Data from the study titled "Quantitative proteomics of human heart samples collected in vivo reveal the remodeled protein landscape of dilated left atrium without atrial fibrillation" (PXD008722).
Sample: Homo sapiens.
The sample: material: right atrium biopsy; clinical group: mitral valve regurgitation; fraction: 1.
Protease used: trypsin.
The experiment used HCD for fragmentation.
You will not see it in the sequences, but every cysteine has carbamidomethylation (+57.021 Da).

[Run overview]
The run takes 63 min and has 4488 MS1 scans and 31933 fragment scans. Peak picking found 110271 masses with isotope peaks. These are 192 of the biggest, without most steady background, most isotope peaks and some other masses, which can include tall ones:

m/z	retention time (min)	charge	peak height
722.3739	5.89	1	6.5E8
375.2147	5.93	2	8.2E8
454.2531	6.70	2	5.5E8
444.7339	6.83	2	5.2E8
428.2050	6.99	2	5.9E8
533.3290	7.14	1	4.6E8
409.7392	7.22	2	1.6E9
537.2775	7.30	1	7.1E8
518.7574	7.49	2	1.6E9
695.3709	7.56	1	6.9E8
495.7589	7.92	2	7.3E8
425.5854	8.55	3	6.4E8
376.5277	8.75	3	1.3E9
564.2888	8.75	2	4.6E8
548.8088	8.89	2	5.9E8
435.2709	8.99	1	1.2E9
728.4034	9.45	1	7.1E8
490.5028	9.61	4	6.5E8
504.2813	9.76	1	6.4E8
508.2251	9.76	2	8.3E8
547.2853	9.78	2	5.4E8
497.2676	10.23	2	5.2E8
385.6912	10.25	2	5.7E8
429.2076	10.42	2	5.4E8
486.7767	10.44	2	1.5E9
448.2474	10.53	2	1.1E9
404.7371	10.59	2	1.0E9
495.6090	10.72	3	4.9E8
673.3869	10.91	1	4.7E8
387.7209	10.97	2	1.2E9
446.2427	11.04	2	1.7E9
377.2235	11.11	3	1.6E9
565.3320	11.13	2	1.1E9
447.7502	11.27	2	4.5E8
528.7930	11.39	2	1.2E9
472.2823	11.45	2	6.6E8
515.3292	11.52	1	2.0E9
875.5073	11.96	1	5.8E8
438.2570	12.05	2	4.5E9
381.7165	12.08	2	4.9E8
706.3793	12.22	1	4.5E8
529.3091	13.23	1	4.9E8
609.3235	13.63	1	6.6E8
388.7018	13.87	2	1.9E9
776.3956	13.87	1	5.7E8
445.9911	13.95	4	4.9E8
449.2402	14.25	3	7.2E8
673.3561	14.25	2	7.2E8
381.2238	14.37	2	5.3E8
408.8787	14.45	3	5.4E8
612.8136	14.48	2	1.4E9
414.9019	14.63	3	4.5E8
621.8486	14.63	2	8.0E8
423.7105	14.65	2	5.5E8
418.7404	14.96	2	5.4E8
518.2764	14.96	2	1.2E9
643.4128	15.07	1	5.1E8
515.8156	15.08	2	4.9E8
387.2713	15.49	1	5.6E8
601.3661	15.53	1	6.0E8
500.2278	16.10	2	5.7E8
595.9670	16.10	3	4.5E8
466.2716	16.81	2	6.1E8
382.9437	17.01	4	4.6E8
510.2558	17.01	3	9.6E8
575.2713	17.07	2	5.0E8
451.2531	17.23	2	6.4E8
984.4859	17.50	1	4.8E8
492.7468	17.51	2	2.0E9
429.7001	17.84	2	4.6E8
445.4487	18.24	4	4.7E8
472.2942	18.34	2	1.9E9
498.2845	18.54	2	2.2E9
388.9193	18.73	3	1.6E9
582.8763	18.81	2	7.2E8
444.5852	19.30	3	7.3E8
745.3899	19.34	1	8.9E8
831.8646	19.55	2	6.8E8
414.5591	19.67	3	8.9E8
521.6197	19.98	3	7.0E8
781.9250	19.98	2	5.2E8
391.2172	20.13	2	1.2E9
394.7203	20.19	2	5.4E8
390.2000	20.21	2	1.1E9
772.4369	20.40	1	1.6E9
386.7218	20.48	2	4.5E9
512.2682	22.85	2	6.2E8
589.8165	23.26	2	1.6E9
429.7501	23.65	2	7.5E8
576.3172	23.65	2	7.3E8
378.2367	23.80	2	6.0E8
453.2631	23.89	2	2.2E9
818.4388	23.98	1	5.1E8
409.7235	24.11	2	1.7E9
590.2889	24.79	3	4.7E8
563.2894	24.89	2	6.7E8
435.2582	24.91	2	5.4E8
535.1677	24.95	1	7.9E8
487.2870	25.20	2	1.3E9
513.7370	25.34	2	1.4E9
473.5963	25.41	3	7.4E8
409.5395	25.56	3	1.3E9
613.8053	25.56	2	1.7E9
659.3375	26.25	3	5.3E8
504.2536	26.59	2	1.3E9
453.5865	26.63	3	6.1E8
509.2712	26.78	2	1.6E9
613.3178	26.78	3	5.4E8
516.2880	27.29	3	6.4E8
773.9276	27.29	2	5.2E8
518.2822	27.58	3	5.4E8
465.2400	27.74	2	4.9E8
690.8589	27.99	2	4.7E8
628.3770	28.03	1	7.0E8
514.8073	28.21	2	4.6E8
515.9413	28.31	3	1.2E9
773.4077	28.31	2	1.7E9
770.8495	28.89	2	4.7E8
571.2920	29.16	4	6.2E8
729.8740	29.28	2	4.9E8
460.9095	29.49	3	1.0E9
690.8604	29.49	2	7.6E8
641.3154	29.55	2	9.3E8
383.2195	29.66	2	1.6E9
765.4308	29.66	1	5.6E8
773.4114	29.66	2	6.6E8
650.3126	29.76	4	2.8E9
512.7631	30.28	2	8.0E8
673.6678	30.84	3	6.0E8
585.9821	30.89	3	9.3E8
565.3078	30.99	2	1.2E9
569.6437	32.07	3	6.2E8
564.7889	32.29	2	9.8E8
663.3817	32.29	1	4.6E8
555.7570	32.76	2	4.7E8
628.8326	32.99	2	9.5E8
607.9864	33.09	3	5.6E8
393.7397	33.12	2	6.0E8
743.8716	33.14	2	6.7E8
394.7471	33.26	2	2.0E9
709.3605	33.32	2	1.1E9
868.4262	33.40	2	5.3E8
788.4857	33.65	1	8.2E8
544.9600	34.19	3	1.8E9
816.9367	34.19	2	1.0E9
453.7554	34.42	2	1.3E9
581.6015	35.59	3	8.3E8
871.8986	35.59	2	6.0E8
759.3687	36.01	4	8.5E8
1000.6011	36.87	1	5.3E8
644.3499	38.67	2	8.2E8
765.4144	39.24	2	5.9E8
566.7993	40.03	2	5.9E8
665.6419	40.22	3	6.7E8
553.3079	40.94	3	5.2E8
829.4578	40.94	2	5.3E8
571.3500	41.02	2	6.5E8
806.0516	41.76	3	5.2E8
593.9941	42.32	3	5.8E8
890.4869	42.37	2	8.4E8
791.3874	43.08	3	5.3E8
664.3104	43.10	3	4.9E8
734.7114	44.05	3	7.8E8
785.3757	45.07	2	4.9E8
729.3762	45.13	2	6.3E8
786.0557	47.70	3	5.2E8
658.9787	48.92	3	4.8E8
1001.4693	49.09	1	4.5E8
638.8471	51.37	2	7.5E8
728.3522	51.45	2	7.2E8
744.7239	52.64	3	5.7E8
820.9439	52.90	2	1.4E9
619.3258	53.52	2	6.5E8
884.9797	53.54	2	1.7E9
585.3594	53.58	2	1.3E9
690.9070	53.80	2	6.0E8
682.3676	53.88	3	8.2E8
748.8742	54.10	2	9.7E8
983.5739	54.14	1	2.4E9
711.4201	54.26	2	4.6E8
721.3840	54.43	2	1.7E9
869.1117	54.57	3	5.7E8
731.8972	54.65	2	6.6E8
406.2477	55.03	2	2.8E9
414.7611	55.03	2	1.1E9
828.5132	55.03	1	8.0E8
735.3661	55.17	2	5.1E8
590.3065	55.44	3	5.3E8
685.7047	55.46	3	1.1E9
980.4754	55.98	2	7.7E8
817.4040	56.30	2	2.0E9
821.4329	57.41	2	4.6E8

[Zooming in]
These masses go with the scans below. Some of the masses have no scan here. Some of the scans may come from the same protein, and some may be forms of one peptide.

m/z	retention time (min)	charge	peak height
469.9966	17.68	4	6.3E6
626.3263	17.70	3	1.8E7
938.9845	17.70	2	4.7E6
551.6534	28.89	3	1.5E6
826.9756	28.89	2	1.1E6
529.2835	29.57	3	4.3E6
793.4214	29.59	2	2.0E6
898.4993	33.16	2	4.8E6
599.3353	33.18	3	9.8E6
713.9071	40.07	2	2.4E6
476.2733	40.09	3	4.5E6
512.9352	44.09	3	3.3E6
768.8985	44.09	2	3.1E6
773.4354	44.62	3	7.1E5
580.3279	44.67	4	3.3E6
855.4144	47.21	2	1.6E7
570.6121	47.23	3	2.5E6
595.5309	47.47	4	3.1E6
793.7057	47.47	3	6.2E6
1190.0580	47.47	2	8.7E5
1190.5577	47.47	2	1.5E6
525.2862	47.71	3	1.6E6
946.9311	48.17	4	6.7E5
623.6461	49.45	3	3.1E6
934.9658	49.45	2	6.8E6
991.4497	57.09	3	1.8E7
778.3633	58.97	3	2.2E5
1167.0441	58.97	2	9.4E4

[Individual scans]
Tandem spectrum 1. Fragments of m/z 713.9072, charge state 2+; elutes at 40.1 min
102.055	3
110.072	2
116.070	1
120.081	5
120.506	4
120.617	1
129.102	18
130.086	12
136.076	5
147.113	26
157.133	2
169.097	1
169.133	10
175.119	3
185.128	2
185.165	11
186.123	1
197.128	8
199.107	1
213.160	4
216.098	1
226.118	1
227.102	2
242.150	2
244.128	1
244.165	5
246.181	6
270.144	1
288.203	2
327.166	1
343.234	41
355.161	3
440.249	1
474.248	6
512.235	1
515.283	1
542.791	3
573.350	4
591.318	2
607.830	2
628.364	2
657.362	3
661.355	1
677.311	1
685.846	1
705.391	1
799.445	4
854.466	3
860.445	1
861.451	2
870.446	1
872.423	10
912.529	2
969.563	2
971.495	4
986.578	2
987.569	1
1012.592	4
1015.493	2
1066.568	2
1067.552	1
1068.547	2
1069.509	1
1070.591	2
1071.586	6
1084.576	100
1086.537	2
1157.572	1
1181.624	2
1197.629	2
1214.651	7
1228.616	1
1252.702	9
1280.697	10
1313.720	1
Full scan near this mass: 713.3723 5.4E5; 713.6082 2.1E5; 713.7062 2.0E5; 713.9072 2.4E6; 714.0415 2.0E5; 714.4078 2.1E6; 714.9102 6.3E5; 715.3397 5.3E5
Peak identities: y1 +K 147.113, y2 +V 246.181, y3 +P 343.234, y5 +GD 515.283, y6 +L 628.364, y8 +PE 854.466, y11 +GFR 1214.651, y11^2 607.830, y12 +V 1313.720, y12^2 657.362, b2 +IV 213.160, b5 +GFR 573.350, b7 +PE 799.445, b8 +L 912.529, b10 +GD 1084.576, b10^2 542.791, b11 +P 1181.624, b11^2 591.318, b12 +V 1280.697, y1-H2O 129.102, y1-NH3 130.086, y4-H2O 440.249, y11-NH3 1197.629, b10-H2O 1066.568, b10-NH3 1067.552, a2 185.165, a12 1252.702, parent-NH3^2 705.391, internal PV-CO 169.133, internal PV 197.128, internal PE-CO 199.107, internal PE 227.102, internal PELGD 512.235, imm(E) 102.055, imm(F) 120.081, b10-NH3 isotope 1068.547
Candidate sequences:
1. IVGFRPELGDPVK | 0.99
Source protein: Protein ATP1B4 (ATP1B4, Q9UN42)

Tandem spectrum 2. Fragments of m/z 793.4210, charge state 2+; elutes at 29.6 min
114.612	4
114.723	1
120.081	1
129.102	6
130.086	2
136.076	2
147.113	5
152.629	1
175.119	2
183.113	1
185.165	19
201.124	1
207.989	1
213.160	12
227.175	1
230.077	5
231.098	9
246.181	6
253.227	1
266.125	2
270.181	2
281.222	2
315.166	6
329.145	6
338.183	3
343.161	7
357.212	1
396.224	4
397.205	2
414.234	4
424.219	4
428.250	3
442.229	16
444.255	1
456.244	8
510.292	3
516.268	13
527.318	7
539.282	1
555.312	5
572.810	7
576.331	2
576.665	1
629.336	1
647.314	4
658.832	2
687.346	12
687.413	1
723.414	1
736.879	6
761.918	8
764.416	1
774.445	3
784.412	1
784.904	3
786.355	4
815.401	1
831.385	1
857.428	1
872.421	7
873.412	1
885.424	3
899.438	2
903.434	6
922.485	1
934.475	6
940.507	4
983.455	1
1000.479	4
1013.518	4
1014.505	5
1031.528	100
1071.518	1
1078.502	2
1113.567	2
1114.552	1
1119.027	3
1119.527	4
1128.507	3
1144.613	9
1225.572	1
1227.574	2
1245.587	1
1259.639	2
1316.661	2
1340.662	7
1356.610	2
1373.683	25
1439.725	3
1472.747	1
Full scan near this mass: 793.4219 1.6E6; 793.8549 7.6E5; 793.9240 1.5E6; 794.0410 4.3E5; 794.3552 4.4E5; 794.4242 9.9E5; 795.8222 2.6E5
Peak identities: y1 +K 147.113, y2 +V 246.181, y6 687.413, y7 +S 774.445, y8 +C 934.475, y9 +P 1031.528, y9^2 516.268, y10 +I 1144.613, y10^2 572.810, y11 +D 1259.639, y12 +G 1316.661, y12^2 658.832, y13 +G 1373.683, y13^2 687.346, y14 +V 1472.747, y14^2 736.879, b2 +LV 213.160, b3 +G 270.181, b5 +GD 442.229, b6 +I 555.312, b13 1340.662, b14 +V 1439.725, y1-H2O 129.102, y1-NH3 130.086, y3-H2O 357.212, y9-H2O 1013.518, y9-NH3 1014.505, b5-H2O 424.219, a2 185.165, a5 414.234, a6 527.318, parent-H2O^2 784.412, parent-NH3^2 784.904, internal GGD 230.077, internal VGGD 329.145, internal GGDI 343.161
Candidate sequences:
1. LVGGDIPCSGRVEVK | 0.99
Source protein: Scavenger receptor cysteine-rich type 1 protein M130 (CD163, Q86VB7)
Probably mixed in: EEVKEAYM[Oxidation]GNVLQGGEGQAPTR (3+, m/z 793.71): y1 175.119, y4 444.255, y6 629.336, y8 815.401, y9 872.421, y10 1000.479, y11 1113.567

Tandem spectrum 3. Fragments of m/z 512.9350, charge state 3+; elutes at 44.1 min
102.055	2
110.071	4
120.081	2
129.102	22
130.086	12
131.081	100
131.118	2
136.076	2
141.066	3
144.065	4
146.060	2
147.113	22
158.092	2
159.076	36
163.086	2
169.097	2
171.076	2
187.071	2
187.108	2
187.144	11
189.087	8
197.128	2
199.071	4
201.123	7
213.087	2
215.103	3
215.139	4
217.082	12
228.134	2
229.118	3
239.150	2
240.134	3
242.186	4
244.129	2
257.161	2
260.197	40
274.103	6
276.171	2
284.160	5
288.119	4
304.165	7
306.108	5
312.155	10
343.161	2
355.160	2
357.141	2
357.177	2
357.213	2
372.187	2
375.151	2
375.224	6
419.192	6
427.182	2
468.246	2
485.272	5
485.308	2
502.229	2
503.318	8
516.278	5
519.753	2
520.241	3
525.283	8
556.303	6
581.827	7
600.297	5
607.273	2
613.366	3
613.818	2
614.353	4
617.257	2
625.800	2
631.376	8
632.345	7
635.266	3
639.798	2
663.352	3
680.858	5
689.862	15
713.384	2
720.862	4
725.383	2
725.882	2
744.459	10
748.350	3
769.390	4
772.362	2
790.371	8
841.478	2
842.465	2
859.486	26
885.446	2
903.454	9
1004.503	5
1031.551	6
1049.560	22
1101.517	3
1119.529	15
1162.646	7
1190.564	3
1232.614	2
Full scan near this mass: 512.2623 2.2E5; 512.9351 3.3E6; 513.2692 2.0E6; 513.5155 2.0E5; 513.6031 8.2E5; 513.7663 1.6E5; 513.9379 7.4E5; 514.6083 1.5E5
Peak identities: y1 +K 147.113, y2 +L 260.197, y3 +D 375.224, y4 +K 503.318, y5 +Q 631.376, y6 +I 744.459, y7 +D 859.486, y8 +W[Trp->Kynurenin] 1049.560, y8^2 525.283, y9 +L 1162.646, y9^2 581.827, y10^2 +T 632.345, y11^2 +D 689.862, y12^2 +A 725.383, b2 +SA 159.076, b3 +D 274.103, b4 +T 375.151, y1-H2O 129.102, y1-NH3 130.086, y2-H2O 242.186, y3-H2O 357.213, y4-H2O 485.308, y5-H2O 613.366, y5-NH3 614.353, y7-H2O 841.478, y7-NH3 842.465, y8-H2O 1031.551, y8-H2O^2 516.278, y11-H2O^2 680.858, b2-H2O 141.066, b4-H2O 357.141, a2 131.081, internal AD 187.071, internal TL-CO 187.144, internal DT-CO 189.087, internal TL-H2O 197.128, internal DT-H2O 199.071, internal DI-CO 201.123, internal TL 215.139, internal DT 217.082, internal DI 229.118, internal KD 244.129, internal QK 257.161, internal LW[Trp->Kynurenin]-CO 276.171, internal ADT 288.119, internal LW[Trp->Kynurenin] 304.165, internal W[Trp->Kynurenin]D 306.108, internal DIQ 357.177, internal QKD 372.187, internal LW[Trp->Kynurenin]D 419.192, internal DIQK 485.272, internal DTLW[Trp->Kynurenin] 520.241, y12^2 isotope 725.882
Candidate sequences:
1. SADTLW[Trp->Kynurenin]DIQKDLK | 0.90
Source protein: L-lactate dehydrogenase B chain (LDHB, P07195)

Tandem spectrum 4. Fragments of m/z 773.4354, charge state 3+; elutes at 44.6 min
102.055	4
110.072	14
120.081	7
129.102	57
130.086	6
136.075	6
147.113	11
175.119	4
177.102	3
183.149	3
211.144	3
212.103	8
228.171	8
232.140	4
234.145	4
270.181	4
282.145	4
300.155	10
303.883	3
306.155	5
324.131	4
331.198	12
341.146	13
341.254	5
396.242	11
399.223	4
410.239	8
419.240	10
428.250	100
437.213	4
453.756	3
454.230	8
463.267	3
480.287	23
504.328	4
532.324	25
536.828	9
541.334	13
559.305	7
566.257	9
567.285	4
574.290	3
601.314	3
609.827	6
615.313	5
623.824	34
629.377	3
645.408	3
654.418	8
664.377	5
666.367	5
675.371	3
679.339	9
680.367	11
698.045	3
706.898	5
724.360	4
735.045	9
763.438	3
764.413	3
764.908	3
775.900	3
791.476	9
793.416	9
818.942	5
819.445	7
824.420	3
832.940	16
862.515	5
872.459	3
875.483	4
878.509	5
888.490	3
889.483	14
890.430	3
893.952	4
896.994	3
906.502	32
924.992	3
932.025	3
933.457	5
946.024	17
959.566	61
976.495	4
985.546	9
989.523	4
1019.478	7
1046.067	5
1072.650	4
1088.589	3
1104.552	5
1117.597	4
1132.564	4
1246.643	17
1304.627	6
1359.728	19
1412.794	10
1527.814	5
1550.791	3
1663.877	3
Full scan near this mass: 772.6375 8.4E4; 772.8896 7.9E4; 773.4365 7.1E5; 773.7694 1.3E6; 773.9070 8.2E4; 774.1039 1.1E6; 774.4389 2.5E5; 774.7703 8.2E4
Peak identities: y1 +K 147.113, y2 +S 234.145, y3 +P 331.198, y4 +P 428.250, y5 +L 541.334, y6 +L 654.418, y7 +H 791.476, y7^2 396.242, y8 +A 862.515, y9 +P 959.566, y9^2 480.287, y10 +L 1072.650, y10^2 536.828, y13 +PNE 1412.794, y13^2 706.898, y14^2 +L 763.438, y18^2 989.523, y19^2 +L 1046.067, b2 +VK 228.171, b3 +L 341.254, b6 +EGH 664.377, b7 +E 793.416, b8 +L 906.502, b8^2 453.756, b10 +PN 1117.597, b10^2 559.305, b11 +E 1246.643, b11^2 623.824, b12 +L 1359.728, b12^2 680.367, b14 +PA 1527.814, b14^2 764.413, b15^2 +H 832.940, b16^2 +L 889.483, b17^2 +L 946.024, y1-H2O 129.102, y1-NH3 130.086, y4-H2O 410.239, y15-NH3^2 819.445, b2-NH3 211.144, b8-H2O 888.490, b9-H2O 985.546, b11-NH3^2 615.313, b15-NH3^2 824.420, a8 878.509, internal PN 212.103, internal PPS 282.145, internal LEG 300.155, internal PAH 306.155, internal EGH 324.131, internal PNE 341.146, internal LPAH 419.240, internal LEGH 437.213, internal ELPN 454.230, internal PAHLL 532.324, internal PAHLLP 629.377, imm(E) 102.055, imm(H) 110.072, b14^2 isotope 764.908
Candidate sequences:
1. VKLEGHELPNELPAHLLPPSK | 0.99
Source protein: EH domain-containing protein 3 (EHD3, Q9NZN3)

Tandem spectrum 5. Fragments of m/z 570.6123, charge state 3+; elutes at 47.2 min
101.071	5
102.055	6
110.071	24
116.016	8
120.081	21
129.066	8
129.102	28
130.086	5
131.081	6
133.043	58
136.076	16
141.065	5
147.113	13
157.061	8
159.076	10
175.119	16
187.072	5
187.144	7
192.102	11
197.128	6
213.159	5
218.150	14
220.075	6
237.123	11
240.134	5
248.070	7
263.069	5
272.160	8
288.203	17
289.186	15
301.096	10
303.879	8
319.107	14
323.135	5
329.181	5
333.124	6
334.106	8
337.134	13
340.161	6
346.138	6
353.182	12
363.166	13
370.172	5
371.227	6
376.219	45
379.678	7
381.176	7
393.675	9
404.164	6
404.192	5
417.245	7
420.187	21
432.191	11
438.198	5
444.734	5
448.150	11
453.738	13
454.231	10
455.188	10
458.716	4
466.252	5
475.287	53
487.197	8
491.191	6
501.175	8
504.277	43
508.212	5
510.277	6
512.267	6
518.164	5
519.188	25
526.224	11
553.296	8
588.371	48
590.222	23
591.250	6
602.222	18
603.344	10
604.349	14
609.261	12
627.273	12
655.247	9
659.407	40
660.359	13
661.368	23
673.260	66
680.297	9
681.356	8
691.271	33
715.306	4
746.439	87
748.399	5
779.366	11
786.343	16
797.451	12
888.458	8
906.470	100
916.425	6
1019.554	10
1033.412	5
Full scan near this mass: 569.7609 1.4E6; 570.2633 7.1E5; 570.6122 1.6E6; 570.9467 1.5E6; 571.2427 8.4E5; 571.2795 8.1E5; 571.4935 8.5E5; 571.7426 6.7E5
Peak identities: y1 +K 147.113, y2 +A 218.150, y3 +A 289.186, y4 +S 376.219, y5 +V 475.287, y6 +I 588.371, y7 +A 659.407, y8 +S 746.439, y9 +C 906.470, y9^2 453.738, y10 +I 1019.554, y10^2 510.277, y14^2 660.359, b2 +AD 187.072, b3 +M[Oxidation] 334.106, b5 +GG 448.150, b6 +A 519.188, b7 +A 590.222, b8 +T 691.271, y1-H2O 129.102, y1-NH3 130.086, y3-NH3 272.160, y9-H2O 888.458, y9-H2O^2 444.734, b6-CH4SO 455.188, b6-H2O 501.175, b7-CH4SO 526.224, b8-CH4SO 627.273, b8-H2O 673.260, b9-H2O 786.343, b11-H2O 1033.412, a2 159.076, a6 491.191, internal GA-CO 101.071, internal GA 129.066, internal IV 213.159, internal CS-CO 220.075, internal CS 248.070, internal DM[Oxidation] 263.069, internal CSA-H2O 301.096, internal CSA 319.107, internal VSAA 329.181, internal M[Oxidation]GGA 333.124, internal SAIV 371.227, internal ICSA 432.191, imm(C(cam)) 133.043
Candidate sequences:
1. ADM[Oxidation]GGAATICSAIVSAAK | 0.99
Source protein: Cytosol aminopeptidase (LAP3, P28838)

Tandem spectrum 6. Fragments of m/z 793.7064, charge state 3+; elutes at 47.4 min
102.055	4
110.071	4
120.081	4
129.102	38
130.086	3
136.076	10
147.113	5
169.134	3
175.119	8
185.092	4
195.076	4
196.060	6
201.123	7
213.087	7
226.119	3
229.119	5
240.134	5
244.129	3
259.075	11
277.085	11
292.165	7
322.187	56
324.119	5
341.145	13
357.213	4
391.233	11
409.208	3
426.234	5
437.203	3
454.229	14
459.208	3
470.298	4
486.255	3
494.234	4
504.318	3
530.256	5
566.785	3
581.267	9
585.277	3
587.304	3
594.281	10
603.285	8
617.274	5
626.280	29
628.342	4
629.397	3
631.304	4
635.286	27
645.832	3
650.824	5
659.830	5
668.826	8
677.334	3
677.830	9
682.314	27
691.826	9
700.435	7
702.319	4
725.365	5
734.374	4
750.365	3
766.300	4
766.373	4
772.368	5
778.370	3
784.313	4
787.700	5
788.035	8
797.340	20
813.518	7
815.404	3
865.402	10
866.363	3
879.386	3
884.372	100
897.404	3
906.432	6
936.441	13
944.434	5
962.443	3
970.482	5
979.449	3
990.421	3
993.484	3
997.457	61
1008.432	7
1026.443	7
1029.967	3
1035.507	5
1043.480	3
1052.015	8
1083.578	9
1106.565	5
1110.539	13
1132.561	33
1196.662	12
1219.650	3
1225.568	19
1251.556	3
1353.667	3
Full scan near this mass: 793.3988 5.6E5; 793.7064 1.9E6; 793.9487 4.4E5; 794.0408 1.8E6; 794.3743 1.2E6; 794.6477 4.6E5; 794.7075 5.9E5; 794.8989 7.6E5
Peak identities: y1 +R 175.119, y2 +F 322.187, y4 +GD 494.234, y5 +S 581.267, y6 +T 682.314, y7 +D 797.340, y8 +S 884.372, y9 +I 997.457, y10 +I 1110.539, y11 +D 1225.568, y12 +K 1353.667, y12^2 677.334, y16^2 906.432, y17^2 +K 970.482, y18^2 +Y 1052.015, b2 +EM[Oxidation] 277.085, b6 784.313, b7 +L 897.404, b8 +E 1026.443, b10^2 +KD 635.286, b11^2 +I 691.826, y8-H2O 866.363, y9-H2O 979.449, y12-NH3^2 668.826, b2-CH4SO 213.087, b2-H2O 259.075, b6-H2O 766.300, b7-H2O 879.386, b8-CH4SO 962.443, b8-H2O 1008.432, b10-H2O 1251.556, b10-H2O^2 626.280, a1 102.055, parent-CH4SO^3 772.368, parent-H2O^3 787.700, parent-NH3^3 788.035, internal IS 201.123, internal DL 229.119, internal KD 244.129, internal YK 292.165, internal KDI 357.213, internal TDLE 459.208, internal KDII 470.298, internal DLEK 486.255, imm(F) 120.081, imm(Y) 136.076
Candidate sequences:
1. EM[Oxidation]YKTDLEKDIISDTSGDFR | 0.99
Source protein: Annexin A2 (ANXA2, P07355) (or a close relative)

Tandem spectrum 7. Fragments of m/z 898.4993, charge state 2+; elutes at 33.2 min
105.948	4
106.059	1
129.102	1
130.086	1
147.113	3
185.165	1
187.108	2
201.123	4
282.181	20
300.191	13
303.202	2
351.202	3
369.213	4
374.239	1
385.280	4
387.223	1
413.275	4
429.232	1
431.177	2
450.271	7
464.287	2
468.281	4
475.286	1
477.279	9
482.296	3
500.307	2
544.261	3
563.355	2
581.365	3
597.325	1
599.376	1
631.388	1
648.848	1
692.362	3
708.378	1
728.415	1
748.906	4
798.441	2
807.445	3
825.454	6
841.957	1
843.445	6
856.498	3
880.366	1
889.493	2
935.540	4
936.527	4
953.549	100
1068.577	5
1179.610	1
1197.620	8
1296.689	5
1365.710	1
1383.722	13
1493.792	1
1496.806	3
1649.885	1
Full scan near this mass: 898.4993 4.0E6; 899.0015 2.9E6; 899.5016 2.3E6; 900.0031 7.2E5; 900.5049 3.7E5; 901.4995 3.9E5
Peak identities: y1 +K 147.113, y3 +GV 303.202, y4 +A 374.239, y5 +T 475.286, y6 +R 631.388, y8 +PQ 856.498, y9 +P 953.549, y9^2 477.279, y10 +D 1068.577, y11 +E 1197.620, y12 +V 1296.689, y12^2 648.848, y13 +S 1383.722, y13^2 692.362, y14 +I 1496.806, y14^2 748.906, y15^2 +V 798.441, y16^2 +S 841.957, b2 +LS 201.123, b3 +V 300.191, b4 +I 413.275, b5 +S 500.307, b6 +V 599.376, b7 +E 728.415, b8 +D 843.445, b14 1493.792, b16 +GV 1649.885, y1-H2O 129.102, y1-NH3 130.086, y9-H2O 935.540, y9-NH3 936.527, y11-H2O 1179.610, y13-H2O 1365.710, b3-H2O 282.181, b5-H2O 482.296, b6-H2O 581.365, a4 385.280, parent-H2O^2 889.493, internal SV 187.108, internal SVIS 387.223, internal ISVE 429.232, internal SVED 431.177
Candidate sequences:
1. LSVISVEDPPQRTAGVK | 0.99
Source protein: Electron transfer flavoprotein subunit beta (ETFB, P38117)

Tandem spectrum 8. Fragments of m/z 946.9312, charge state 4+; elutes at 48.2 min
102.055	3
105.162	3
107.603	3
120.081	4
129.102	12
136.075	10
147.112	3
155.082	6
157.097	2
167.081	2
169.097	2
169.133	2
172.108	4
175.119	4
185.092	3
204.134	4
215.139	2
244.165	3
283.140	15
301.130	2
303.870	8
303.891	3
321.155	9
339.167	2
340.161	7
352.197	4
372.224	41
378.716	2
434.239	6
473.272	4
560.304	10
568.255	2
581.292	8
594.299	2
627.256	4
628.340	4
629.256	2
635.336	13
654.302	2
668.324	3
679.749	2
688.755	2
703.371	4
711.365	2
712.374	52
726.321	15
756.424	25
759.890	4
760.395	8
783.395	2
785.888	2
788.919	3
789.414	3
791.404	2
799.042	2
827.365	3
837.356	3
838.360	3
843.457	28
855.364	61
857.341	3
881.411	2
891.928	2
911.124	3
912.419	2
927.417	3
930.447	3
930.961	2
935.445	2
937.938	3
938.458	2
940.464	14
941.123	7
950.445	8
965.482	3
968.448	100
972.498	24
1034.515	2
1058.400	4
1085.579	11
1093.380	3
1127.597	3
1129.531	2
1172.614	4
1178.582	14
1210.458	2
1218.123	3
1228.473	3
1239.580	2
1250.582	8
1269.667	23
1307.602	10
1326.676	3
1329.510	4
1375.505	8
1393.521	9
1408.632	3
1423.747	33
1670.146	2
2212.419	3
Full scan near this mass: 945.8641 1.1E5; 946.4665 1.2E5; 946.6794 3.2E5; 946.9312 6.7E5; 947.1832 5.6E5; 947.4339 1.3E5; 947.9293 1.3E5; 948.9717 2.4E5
Peak identities: y1 +K 147.112, y2 +G 204.134, y4 +PA 372.224, y5 +T 473.272, y6 +S 560.304, y8 +PV 756.424, y8^2 378.716, y9 +S 843.457, y10 +E 972.498, y11 +L 1085.579, y12 +S 1172.614, y13 +P 1269.667, y13^2 635.336, y14 +G 1326.676, y15 +P 1423.747, y15^2 712.374, y16^2 +M[Oxidation] 785.888, y28^2 1408.632, b3 +THL 352.197, b5 +CD 627.256, b6 +V 726.321, b7 +E 855.364, b8 +I 968.448, b11 +PGQ 1250.582, b12 +G 1307.602, b12^2 654.302, y1-H2O 129.102, y15-H2O^2 703.371, b7-H2O 837.356, b8-H2O 950.445, a7 827.365, internal PG 155.082, internal PS-CO 157.097, internal PS-H2O 167.081, internal PA 169.097, internal PS 185.092, internal PGQ 283.140, internal PGPS 339.167, internal PGQG 340.161, internal PGQGPM 568.255, internal PGPSLE 581.292, imm(E) 102.055, b7-H2O isotope 838.360
Candidate sequences:
1. THLCDVEIPGQGPMCESNSTM[Oxidation]PGPSLESPVSTPAGK at M+1 | 0.75
2. THLCDVEIPGQGPM[Oxidation]CESNSTMPGPSLESPVSTPAGK at M+1 | 0.20
Source protein: Deaminated glutathione amidase (NIT1, Q86X76)

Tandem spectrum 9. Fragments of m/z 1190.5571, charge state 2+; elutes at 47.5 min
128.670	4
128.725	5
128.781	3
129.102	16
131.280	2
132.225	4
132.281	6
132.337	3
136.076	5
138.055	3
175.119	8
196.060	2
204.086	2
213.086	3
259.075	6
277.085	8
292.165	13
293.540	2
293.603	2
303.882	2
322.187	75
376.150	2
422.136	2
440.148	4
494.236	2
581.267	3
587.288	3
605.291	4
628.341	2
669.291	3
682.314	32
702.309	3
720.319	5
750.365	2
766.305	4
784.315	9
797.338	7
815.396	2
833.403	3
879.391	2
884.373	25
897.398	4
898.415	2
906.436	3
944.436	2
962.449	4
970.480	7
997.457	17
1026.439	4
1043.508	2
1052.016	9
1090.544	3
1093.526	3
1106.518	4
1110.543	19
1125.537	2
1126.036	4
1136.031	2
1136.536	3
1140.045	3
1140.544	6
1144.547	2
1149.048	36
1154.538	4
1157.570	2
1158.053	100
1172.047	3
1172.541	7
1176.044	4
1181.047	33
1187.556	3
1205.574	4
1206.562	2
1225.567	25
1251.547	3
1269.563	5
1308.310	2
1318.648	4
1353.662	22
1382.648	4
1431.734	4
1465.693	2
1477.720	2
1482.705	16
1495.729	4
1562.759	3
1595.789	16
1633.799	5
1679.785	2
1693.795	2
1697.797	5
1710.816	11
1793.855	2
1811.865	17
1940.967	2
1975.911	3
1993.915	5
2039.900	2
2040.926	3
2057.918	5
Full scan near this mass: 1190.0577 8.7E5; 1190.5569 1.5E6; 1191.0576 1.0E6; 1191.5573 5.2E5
Peak identities: y1 +R 175.119, y2 +F 322.187, y4 +GD 494.236, y5 +S 581.267, y6 +T 682.314, y7 +D 797.338, y8 +S 884.373, y9 +I 997.457, y10 +I 1110.543, y11 +D 1225.567, y12 +K 1353.662, y13 +E 1482.705, y14 +L 1595.789, y15 +D 1710.816, y16 +T 1811.865, y16^2 906.436, y17^2 +K 970.480, y18^2 +Y 1052.016, y19^2 +M[Oxidation] 1125.537, b2 +EM[Oxidation] 277.085, b3 +Y 440.148, b5 +KT 669.291, b6 +D 784.315, b7 +L 897.398, b8 +E 1026.439, b9 +K 1154.538, b10 +D 1269.563, b11 +I 1382.648, b12 +I 1495.729, b14 +SD 1697.797, b18 2057.918, y15-NH3 1693.795, y16-H2O 1793.855, y18-NH3^2 1043.508, y19-CH4SO^2 1093.526, b2-CH4SO 213.086, b2-H2O 259.075, b3-CH4SO 376.150, b3-H2O 422.136, b5-CH4SO 605.291, b6-CH4SO 720.319, b6-H2O 766.305, b7-CH4SO 833.403, b7-H2O 879.391, b8-CH4SO 962.449, b9-CH4SO 1090.544, b9-H2O 1136.536, b10-CH4SO 1205.574, b10-H2O 1251.547, b11-CH4SO 1318.648, b12-CH4SO 1431.734, b12-H2O 1477.720, b14-CH4SO 1633.799, b14-H2O 1679.785, b18-CH4SO 1993.915, b18-H2O 2039.900, parent-CH4SO^2 1158.053, parent-H2O^2 1181.047, internal YK 292.165, imm(Y) 136.076, y19^2 isotope 1126.036
Candidate sequences:
1. EM[Oxidation]YKTDLEKDIISDTSGDFR at M+1 | 0.99
Source protein: Annexin A2 (ANXA2, P07355) (or a close relative)

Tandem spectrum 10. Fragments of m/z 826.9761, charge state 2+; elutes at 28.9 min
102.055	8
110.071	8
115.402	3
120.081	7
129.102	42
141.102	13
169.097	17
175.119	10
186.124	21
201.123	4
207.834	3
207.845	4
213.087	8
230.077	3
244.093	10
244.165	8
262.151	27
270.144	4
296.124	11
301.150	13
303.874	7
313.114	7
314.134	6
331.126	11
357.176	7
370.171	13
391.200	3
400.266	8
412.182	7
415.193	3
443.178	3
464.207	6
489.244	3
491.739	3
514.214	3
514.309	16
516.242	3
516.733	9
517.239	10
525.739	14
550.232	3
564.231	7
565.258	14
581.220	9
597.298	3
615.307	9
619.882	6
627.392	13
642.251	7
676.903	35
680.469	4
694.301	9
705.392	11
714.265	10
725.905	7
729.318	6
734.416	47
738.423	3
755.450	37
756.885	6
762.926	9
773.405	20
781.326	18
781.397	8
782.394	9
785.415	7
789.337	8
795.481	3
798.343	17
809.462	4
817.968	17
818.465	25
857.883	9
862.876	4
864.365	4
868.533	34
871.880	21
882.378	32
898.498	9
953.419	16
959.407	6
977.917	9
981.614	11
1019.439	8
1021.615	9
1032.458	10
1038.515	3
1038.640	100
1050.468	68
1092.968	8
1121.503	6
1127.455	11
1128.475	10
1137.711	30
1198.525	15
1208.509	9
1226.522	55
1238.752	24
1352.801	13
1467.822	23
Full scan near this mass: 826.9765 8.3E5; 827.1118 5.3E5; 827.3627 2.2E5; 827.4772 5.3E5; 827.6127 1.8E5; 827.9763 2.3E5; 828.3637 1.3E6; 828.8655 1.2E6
Peak identities: y2 +PK 244.165, y3 +R 400.266, y4 +N 514.309, y5 +L 627.392, y6 +Q 755.450, y7 +I 868.533, y8 +L 981.614, y9 +G 1038.640, y10 +V 1137.711, y11 +T 1238.752, y11^2 619.882, y12 +N 1352.801, y12^2 676.903, y13 +N[Deamidated] 1467.822, y13^2 734.416, b2 +GK 186.124, b3 +N[Deamidated] 301.150, b4 +N 415.193, b5 +T 516.242, b6 +V 615.307, b8 +GL 785.415, b9 +I 898.498, b13^2 705.392, y1-H2O 129.102, y6-NH3 738.423, y9-NH3 1021.615, y13-NH3^2 725.905, b2-NH3 169.097, b6-H2O 597.298, parent-H2O^2 817.968, parent-NH3^2 818.465, internal TV 201.123, internal N[Deamidated]N 230.077, internal N[Deamidated]NT-H2O 313.114, internal N[Deamidated]NT 331.126
Candidate sequences:
1. GKN[Deamidated]NTVGLIQLNRPK | 0.99
Source protein: Enoyl-CoA hydratase, mitochondrial (ECHS1, P30084)

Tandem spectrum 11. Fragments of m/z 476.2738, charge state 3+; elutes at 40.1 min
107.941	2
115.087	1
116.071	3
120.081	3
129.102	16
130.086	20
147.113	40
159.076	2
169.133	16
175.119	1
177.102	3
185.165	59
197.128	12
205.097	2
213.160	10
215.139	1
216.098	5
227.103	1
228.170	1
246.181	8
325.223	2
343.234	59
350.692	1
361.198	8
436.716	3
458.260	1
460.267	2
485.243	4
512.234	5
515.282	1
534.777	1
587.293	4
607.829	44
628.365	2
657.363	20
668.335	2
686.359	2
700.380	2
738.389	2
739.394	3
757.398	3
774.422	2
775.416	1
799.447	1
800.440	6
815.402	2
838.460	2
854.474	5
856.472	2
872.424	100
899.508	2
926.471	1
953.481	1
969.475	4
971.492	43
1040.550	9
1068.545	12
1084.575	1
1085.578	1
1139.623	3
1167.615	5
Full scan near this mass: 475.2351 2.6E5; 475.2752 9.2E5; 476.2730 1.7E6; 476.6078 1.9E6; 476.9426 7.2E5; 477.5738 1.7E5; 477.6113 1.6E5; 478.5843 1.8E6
Same neutral mass as scan 1, at another charge and at about the same time. The peaks in common include that scan's b10, y1, y2, y3, y5, y6, y11^2 and y12^2.
Peak identities: y1 +K 147.113, y2 +V 246.181, y3 +P 343.234, y4 +D 458.260, y5 +G 515.282, y6 +L 628.365, y11^2 607.829, y12^2 +V 657.363, b2 +IV 213.160, b7 799.447, b10 +LGD 1084.575, y1-H2O 129.102, y1-NH3 130.086, y2-H2O 228.170, y3-H2O 325.223, y7-H2O 739.394, y10-H2O 1139.623, a2 185.165, internal PV-CO 169.133, internal GF-CO 177.102, internal PV 197.128, internal GF 205.097, internal PE 227.103, internal GFR 361.198, internal VGFR 460.267, internal PELGD 512.234, imm(F) 120.081, b10 isotope 1085.578
Candidate sequences:
1. IVGFRPELGDPVK | 0.99
Source protein: Protein ATP1B4 (ATP1B4, Q9UN42)

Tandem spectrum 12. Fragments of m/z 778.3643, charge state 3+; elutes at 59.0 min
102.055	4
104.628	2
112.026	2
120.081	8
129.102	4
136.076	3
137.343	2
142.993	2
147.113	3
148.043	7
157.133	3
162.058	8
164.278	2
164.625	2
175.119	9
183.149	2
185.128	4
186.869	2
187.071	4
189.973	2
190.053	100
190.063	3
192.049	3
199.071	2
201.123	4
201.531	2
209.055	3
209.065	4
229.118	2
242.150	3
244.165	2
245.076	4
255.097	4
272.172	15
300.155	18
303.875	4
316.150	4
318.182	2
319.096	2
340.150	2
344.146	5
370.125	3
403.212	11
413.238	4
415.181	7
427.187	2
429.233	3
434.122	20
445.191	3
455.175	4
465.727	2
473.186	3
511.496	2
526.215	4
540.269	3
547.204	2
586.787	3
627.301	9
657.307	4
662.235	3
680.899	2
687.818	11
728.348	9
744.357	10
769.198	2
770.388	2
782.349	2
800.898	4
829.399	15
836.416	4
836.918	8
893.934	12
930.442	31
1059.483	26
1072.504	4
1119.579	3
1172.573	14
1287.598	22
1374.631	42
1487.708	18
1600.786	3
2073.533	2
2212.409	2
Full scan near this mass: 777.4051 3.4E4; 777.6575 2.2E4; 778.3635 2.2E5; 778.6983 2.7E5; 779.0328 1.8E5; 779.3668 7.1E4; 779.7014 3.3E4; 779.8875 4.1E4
Peak identities: y1 +R 175.119, y2 +P 272.172, y3 +M 403.212, y4 +H 540.269, y5 +S 627.301, y6 +T 728.348, y7 +T 829.399, y8 +T 930.442, y8^2 465.727, y9 +E 1059.483, y10 +L 1172.573, y10^2 586.787, y11 +D 1287.598, y12 +S 1374.631, y12^2 687.818, y13 +L 1487.708, y13^2 744.357, y14 +L 1600.786, y14^2 800.898, y15^2 +A 836.416, y16^2 +D 893.934, y19^2 +EDL 1072.504, b1 +[Acetyl]-M[Oxidation] 190.053, b2 +E 319.096, b3 +D 434.122, b4 +L 547.204, b5 +D 662.235, b2-CH4SO 255.097, b3-CH4SO 370.125, a1 162.058, internal AL-CO 157.133, internal AL 185.128, internal DA 187.071, internal LS 201.123, internal DL 229.118, internal ED 245.076, internal LDA 300.155, internal LSD 316.150, internal DLD 344.146, internal LDAL 413.238, internal DLDA 415.181, internal LLSD 429.233, internal SDLE 445.191, internal EDLD 473.186, imm(E) 102.055
Candidate sequences:
1. [Acetyl]-M[Oxidation]EDLDALLSDLETTTSHMPR | 0.90
Source protein: Transforming growth factor beta-1-induced transcript 1 protein (TGFB1I1, O43294)

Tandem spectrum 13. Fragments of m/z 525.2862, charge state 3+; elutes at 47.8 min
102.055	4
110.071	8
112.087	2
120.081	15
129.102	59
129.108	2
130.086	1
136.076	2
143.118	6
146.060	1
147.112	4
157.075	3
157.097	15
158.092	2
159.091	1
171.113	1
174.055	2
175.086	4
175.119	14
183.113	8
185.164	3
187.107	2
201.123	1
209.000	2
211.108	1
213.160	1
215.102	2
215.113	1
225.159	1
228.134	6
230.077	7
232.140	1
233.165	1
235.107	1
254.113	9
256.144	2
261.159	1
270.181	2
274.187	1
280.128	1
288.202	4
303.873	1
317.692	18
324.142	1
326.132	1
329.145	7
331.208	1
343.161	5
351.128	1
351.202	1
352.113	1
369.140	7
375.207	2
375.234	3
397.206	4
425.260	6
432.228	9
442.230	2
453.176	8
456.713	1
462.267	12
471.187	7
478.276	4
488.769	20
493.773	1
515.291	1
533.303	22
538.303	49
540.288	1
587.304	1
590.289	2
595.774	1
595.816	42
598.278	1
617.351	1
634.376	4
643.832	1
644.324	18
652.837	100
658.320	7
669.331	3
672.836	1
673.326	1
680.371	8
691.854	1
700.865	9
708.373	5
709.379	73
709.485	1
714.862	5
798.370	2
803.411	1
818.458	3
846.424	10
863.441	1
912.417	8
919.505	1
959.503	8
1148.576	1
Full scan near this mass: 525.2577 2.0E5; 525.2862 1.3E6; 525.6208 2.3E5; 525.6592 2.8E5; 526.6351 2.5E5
Peak identities: y1 +R 175.119, y2 +G 232.140, y3 +V 331.208, y4 +F 478.276, y5 +R 634.376, y5^2 317.692, y6^2 +D 375.207, y7 +N 863.441, y7^2 432.228, y8^2 +I 488.769, y9^2 +V 538.303, y10^2 +D 595.816, y11^2 +N 652.837, y12^2 +I 709.379, b2 +GV 157.097, b3 +I 270.181, y1-NH3 158.092, y2-NH3 215.113, y5-NH3 617.351, y7-NH3 846.424, y8-NH3 959.503, y10-NH3^2 587.304, y11-H2O^2 643.832, y11-NH3^2 644.324, y12-NH3^2 700.865, b13-NH3^2 691.854, a2 129.102, internal VI-CO 185.164, internal DV-CO 187.107, internal VI 213.160, internal DV 215.102, internal IN 228.134, internal ND 230.077, internal NDV 329.145, internal IND 343.161, internal VIND 442.230, imm(R-NH3) 112.087, imm(F) 120.081
Candidate sequences:
1. GVINDVINDRFVGR | 0.99
Source protein: Protein ATP1B4 (ATP1B4, Q9UN42)

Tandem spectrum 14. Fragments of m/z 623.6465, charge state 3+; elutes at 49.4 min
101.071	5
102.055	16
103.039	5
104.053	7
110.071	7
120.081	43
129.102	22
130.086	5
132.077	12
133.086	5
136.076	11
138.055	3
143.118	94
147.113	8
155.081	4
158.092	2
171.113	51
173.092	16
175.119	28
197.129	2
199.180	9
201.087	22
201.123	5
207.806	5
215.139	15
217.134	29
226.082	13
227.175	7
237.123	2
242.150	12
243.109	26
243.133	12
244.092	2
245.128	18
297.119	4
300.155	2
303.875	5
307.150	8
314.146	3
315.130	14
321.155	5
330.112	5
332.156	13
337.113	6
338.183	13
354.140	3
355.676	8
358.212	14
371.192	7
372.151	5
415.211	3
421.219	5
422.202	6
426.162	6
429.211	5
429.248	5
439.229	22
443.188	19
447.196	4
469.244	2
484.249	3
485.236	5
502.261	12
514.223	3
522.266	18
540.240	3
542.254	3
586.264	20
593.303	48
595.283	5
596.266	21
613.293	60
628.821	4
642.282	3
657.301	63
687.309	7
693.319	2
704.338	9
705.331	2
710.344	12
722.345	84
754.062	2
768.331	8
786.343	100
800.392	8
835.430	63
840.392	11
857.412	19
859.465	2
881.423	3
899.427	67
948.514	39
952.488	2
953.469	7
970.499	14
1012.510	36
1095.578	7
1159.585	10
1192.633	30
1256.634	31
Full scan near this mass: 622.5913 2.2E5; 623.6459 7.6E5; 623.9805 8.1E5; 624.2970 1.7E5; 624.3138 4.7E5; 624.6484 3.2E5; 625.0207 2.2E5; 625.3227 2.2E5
Peak identities: y1 +R 175.119, y2 +Y 338.183, y3 +T 439.229, y4 +M[Oxidation] 586.264, y5 +A 657.301, y6 +E 786.343, y7 +I 899.427, y8 +L 1012.510, y9 +F 1159.585, y10 +P 1256.634, y10^2 628.821, b2 +AV 171.113, b3 +A 242.150, b4 +E 371.192, b5 +N 485.236, b6 +Q 613.293, b7 +P 710.344, b8 +F 857.412, b9 +L 970.499, y1-NH3 158.092, y2-NH3 321.155, y3-H2O 421.219, y3-NH3 422.202, y4-CH4SO 522.266, y5-CH4SO 593.303, y6-CH4SO 722.345, y6-H2O 768.331, y7-CH4SO 835.430, y7-H2O 881.423, y8-CH4SO 948.514, y9-CH4SO 1095.578, y10-CH4SO 1192.633, b6-H2O 595.283, b6-NH3 596.266, b7-NH3 693.319, b8-NH3 840.392, b9-H2O 952.488, b9-NH3 953.469, a2 143.118, internal AE-CO 173.092, internal LI-CO 199.180, internal AE 201.087, internal IE-CO 215.139, internal PF-CO 217.134, internal EN-H2O 226.082, internal LI 227.175, internal NQ 243.109, internal IE 243.133, internal EN 244.092, internal PF 245.128, internal AEN-H2O 297.119, internal VAE 300.155, internal AEN 315.130, internal ENQ-H2O 354.140, internal PFL 358.212, internal ENQ 372.151, internal AENQ 443.188, imm(Q) 101.071, imm(E) 102.055, imm(M) 104.053, imm(F) 120.081, imm(Y) 136.076
Candidate sequences:
1. AVAENQPFLIEAM[Oxidation]TYR | 0.99
Source protein: 2-oxoisovalerate dehydrogenase subunit alpha, mitochondrial (BCKDHA, P12694)

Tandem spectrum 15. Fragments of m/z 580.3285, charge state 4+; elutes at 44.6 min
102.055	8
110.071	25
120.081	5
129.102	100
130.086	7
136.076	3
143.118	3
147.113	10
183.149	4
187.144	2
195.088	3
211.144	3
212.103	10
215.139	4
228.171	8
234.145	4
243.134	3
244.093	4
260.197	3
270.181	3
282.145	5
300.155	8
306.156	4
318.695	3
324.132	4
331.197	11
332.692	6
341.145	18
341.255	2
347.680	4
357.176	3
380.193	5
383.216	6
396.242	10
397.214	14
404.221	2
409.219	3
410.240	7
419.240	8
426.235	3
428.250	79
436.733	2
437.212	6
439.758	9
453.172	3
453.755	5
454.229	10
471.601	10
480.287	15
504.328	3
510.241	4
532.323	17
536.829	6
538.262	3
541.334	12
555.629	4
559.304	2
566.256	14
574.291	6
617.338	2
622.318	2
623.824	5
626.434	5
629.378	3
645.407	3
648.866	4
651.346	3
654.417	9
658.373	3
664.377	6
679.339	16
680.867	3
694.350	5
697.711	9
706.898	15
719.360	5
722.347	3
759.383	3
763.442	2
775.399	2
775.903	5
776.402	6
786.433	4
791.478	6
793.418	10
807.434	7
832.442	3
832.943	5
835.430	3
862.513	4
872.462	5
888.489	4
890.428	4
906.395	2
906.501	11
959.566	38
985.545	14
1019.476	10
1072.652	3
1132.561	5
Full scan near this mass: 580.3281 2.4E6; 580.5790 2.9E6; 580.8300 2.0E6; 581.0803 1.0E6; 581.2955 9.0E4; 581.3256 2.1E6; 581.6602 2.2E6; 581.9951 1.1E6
The same neutral mass as scan 4, in a different charge state and at about the same time. Recurring here: that scan's y7^2, y8, y9, y9^2, y10, y10^2, y13^2 and y14^2.
Peak identities: y1 +K 147.113, y2 +S 234.145, y3 +P 331.197, y4 +P 428.250, y5 +L 541.334, y6 +L 654.417, y7 +H 791.478, y7^2 396.242, y8 +A 862.513, y9 +P 959.566, y9^2 480.287, y10 +L 1072.652, y10^2 536.829, y12^2 +NE 658.373, y13^2 +P 706.898, y13^3 471.601, y14^2 +L 763.442, y19^3 697.711, b2 +VK 228.171, b3 +L 341.255, b6 +EGH 664.377, b6^2 332.692, b7 +E 793.418, b7^2 397.214, b8 +L 906.501, b8^2 453.755, b10^2 +PN 559.304, b11^2 +E 623.824, b15^2 832.943, b15^3 555.629, y1-H2O 129.102, y1-NH3 130.086, y4-H2O 410.240, b2-NH3 211.144, b8-H2O 888.489, b9-H2O 985.545, internal GH 195.088, internal PN 212.103, internal LE-CO 215.139, internal LE 243.134, internal NE 244.093, internal PPS 282.145, internal LEG 300.155, internal PAH 306.156, internal EGH 324.132, internal PNE 341.145, internal NEL 357.176, internal HEL 380.193, internal LPAH 419.240, internal LEGH 437.212, internal EGHE 453.172, internal ELPN 454.229, internal PAHLL 532.323, internal PNELPA 622.318, internal PAHLLP 629.378, imm(E) 102.055, imm(H) 110.071
Candidate sequences:
1. VKLEGHELPNELPAHLLPPSK | 0.99
Source protein: EH domain-containing protein 3 (EHD3, Q9NZN3)

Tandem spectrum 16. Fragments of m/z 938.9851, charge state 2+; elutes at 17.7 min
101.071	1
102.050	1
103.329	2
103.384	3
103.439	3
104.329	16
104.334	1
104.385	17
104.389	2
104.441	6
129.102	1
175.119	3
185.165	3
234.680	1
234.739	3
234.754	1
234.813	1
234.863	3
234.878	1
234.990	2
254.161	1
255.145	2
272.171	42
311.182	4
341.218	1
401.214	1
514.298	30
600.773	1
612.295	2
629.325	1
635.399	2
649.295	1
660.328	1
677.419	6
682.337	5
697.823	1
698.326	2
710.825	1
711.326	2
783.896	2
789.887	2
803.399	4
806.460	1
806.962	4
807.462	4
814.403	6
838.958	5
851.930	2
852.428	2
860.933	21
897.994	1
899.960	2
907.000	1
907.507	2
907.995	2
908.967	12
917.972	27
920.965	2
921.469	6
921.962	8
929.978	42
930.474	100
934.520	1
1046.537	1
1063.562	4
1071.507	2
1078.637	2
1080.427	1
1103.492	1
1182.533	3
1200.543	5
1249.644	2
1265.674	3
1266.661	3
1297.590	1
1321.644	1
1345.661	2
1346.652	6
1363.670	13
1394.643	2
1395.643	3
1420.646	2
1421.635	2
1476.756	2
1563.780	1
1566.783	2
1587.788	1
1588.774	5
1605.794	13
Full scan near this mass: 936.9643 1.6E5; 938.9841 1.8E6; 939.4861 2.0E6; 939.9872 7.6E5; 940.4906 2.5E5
Peak identities: y1 +R 175.119, y2 +P 272.171, y3 +E 401.214, y4 +I 514.298, y5 +D 629.325, y7 +QG 814.403, y10 +AGE 1071.507, y11 +E 1200.543, y11^2 600.773, y14 +PIR 1566.783, y14^2 783.896, b3 +GPR 311.182, b6 +PIR 677.419, b7 +E 806.460, b9 +AG 934.520, b10 +E 1063.562, b13 +QGD 1363.670, b13^2 682.337, b14 +I 1476.756, b15 +E 1605.794, b15^2 803.399, b16^2 +P 851.930, y2-H2O 254.161, y2-NH3 255.145, y5-NH3 612.295, y11-H2O 1182.533, b10-NH3 1046.537, b13-H2O 1345.661, b13-NH3 1346.652, b15-H2O 1587.788, b15-NH3 1588.774, parent-H2O^2 929.978, parent-NH3^2 930.474, imm(Q) 101.071, b16^2 isotope 852.428
Candidate sequences:
1. GPRPIREAGEQGDIEPR | 0.99
Source protein: Ras GTPase-activating protein-binding protein 1 (G3BP1, Q13283)

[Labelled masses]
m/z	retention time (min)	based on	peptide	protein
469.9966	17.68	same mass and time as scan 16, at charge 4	GPRPIREAGEQGDIEPR	G3BP1
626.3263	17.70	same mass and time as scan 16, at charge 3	GPRPIREAGEQGDIEPR	G3BP1
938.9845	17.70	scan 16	GPRPIREAGEQGDIEPR	G3BP1
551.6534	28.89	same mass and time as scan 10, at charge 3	GKN[Deamidated]NTVGLIQLNRPK	ECHS1
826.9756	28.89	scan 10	GKN[Deamidated]NTVGLIQLNRPK	ECHS1
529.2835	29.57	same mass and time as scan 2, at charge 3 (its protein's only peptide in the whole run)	LVGGDIPCSGRVEVK	CD163 (rests on one peptide)
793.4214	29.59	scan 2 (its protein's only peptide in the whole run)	LVGGDIPCSGRVEVK	CD163 (rests on one peptide)
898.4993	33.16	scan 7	LSVISVEDPPQRTAGVK	ETFB
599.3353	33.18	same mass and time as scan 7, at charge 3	LSVISVEDPPQRTAGVK	ETFB
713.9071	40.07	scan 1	IVGFRPELGDPVK	ATP1B4
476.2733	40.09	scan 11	IVGFRPELGDPVK	ATP1B4
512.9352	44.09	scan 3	SADTLW[Trp->Kynurenin]DIQKDLK	LDHB
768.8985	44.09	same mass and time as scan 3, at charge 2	SADTLW[Trp->Kynurenin]DIQKDLK	LDHB
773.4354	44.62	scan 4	VKLEGHELPNELPAHLLPPSK	EHD3
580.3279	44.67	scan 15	VKLEGHELPNELPAHLLPPSK	EHD3
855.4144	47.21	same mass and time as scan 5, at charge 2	ADM[Oxidation]GGAATICSAIVSAAK	LAP3
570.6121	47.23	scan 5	ADM[Oxidation]GGAATICSAIVSAAK	LAP3
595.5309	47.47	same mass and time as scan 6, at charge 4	EM[Oxidation]YKTDLEKDIISDTSGDFR	ANXA2 (or a close relative)
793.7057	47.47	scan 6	EM[Oxidation]YKTDLEKDIISDTSGDFR	ANXA2 (or a close relative)
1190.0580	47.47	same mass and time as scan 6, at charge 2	EM[Oxidation]YKTDLEKDIISDTSGDFR	ANXA2 (or a close relative)
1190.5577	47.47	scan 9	EM[Oxidation]YKTDLEKDIISDTSGDFR at M+1	ANXA2 (or a close relative)
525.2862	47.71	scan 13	GVINDVINDRFVGR	ATP1B4
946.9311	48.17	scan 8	THLCDVEIPGQGPMCESNSTM[Oxidation]PGPSLESPVSTPAGK at M+1 (site uncertain)	NIT1
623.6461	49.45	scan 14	AVAENQPFLIEAM[Oxidation]TYR	BCKDHA
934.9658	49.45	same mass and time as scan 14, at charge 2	AVAENQPFLIEAM[Oxidation]TYR	BCKDHA
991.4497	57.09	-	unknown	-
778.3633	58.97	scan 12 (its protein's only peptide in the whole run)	[Acetyl]-M[Oxidation]EDLDALLSDLETTTSHMPR	TGFB1I1 (rests on one peptide)
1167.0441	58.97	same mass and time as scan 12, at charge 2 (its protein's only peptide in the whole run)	[Acetyl]-M[Oxidation]EDLDALLSDLETTTSHMPR	TGFB1I1 (rests on one peptide)

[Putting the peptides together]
- Scans 1, 11 and 13: 2 peptides of Protein ATP1B4 (ATP1B4, Q9UN42). These scans cover residues 254-266 and 335-348 of its 357 residues.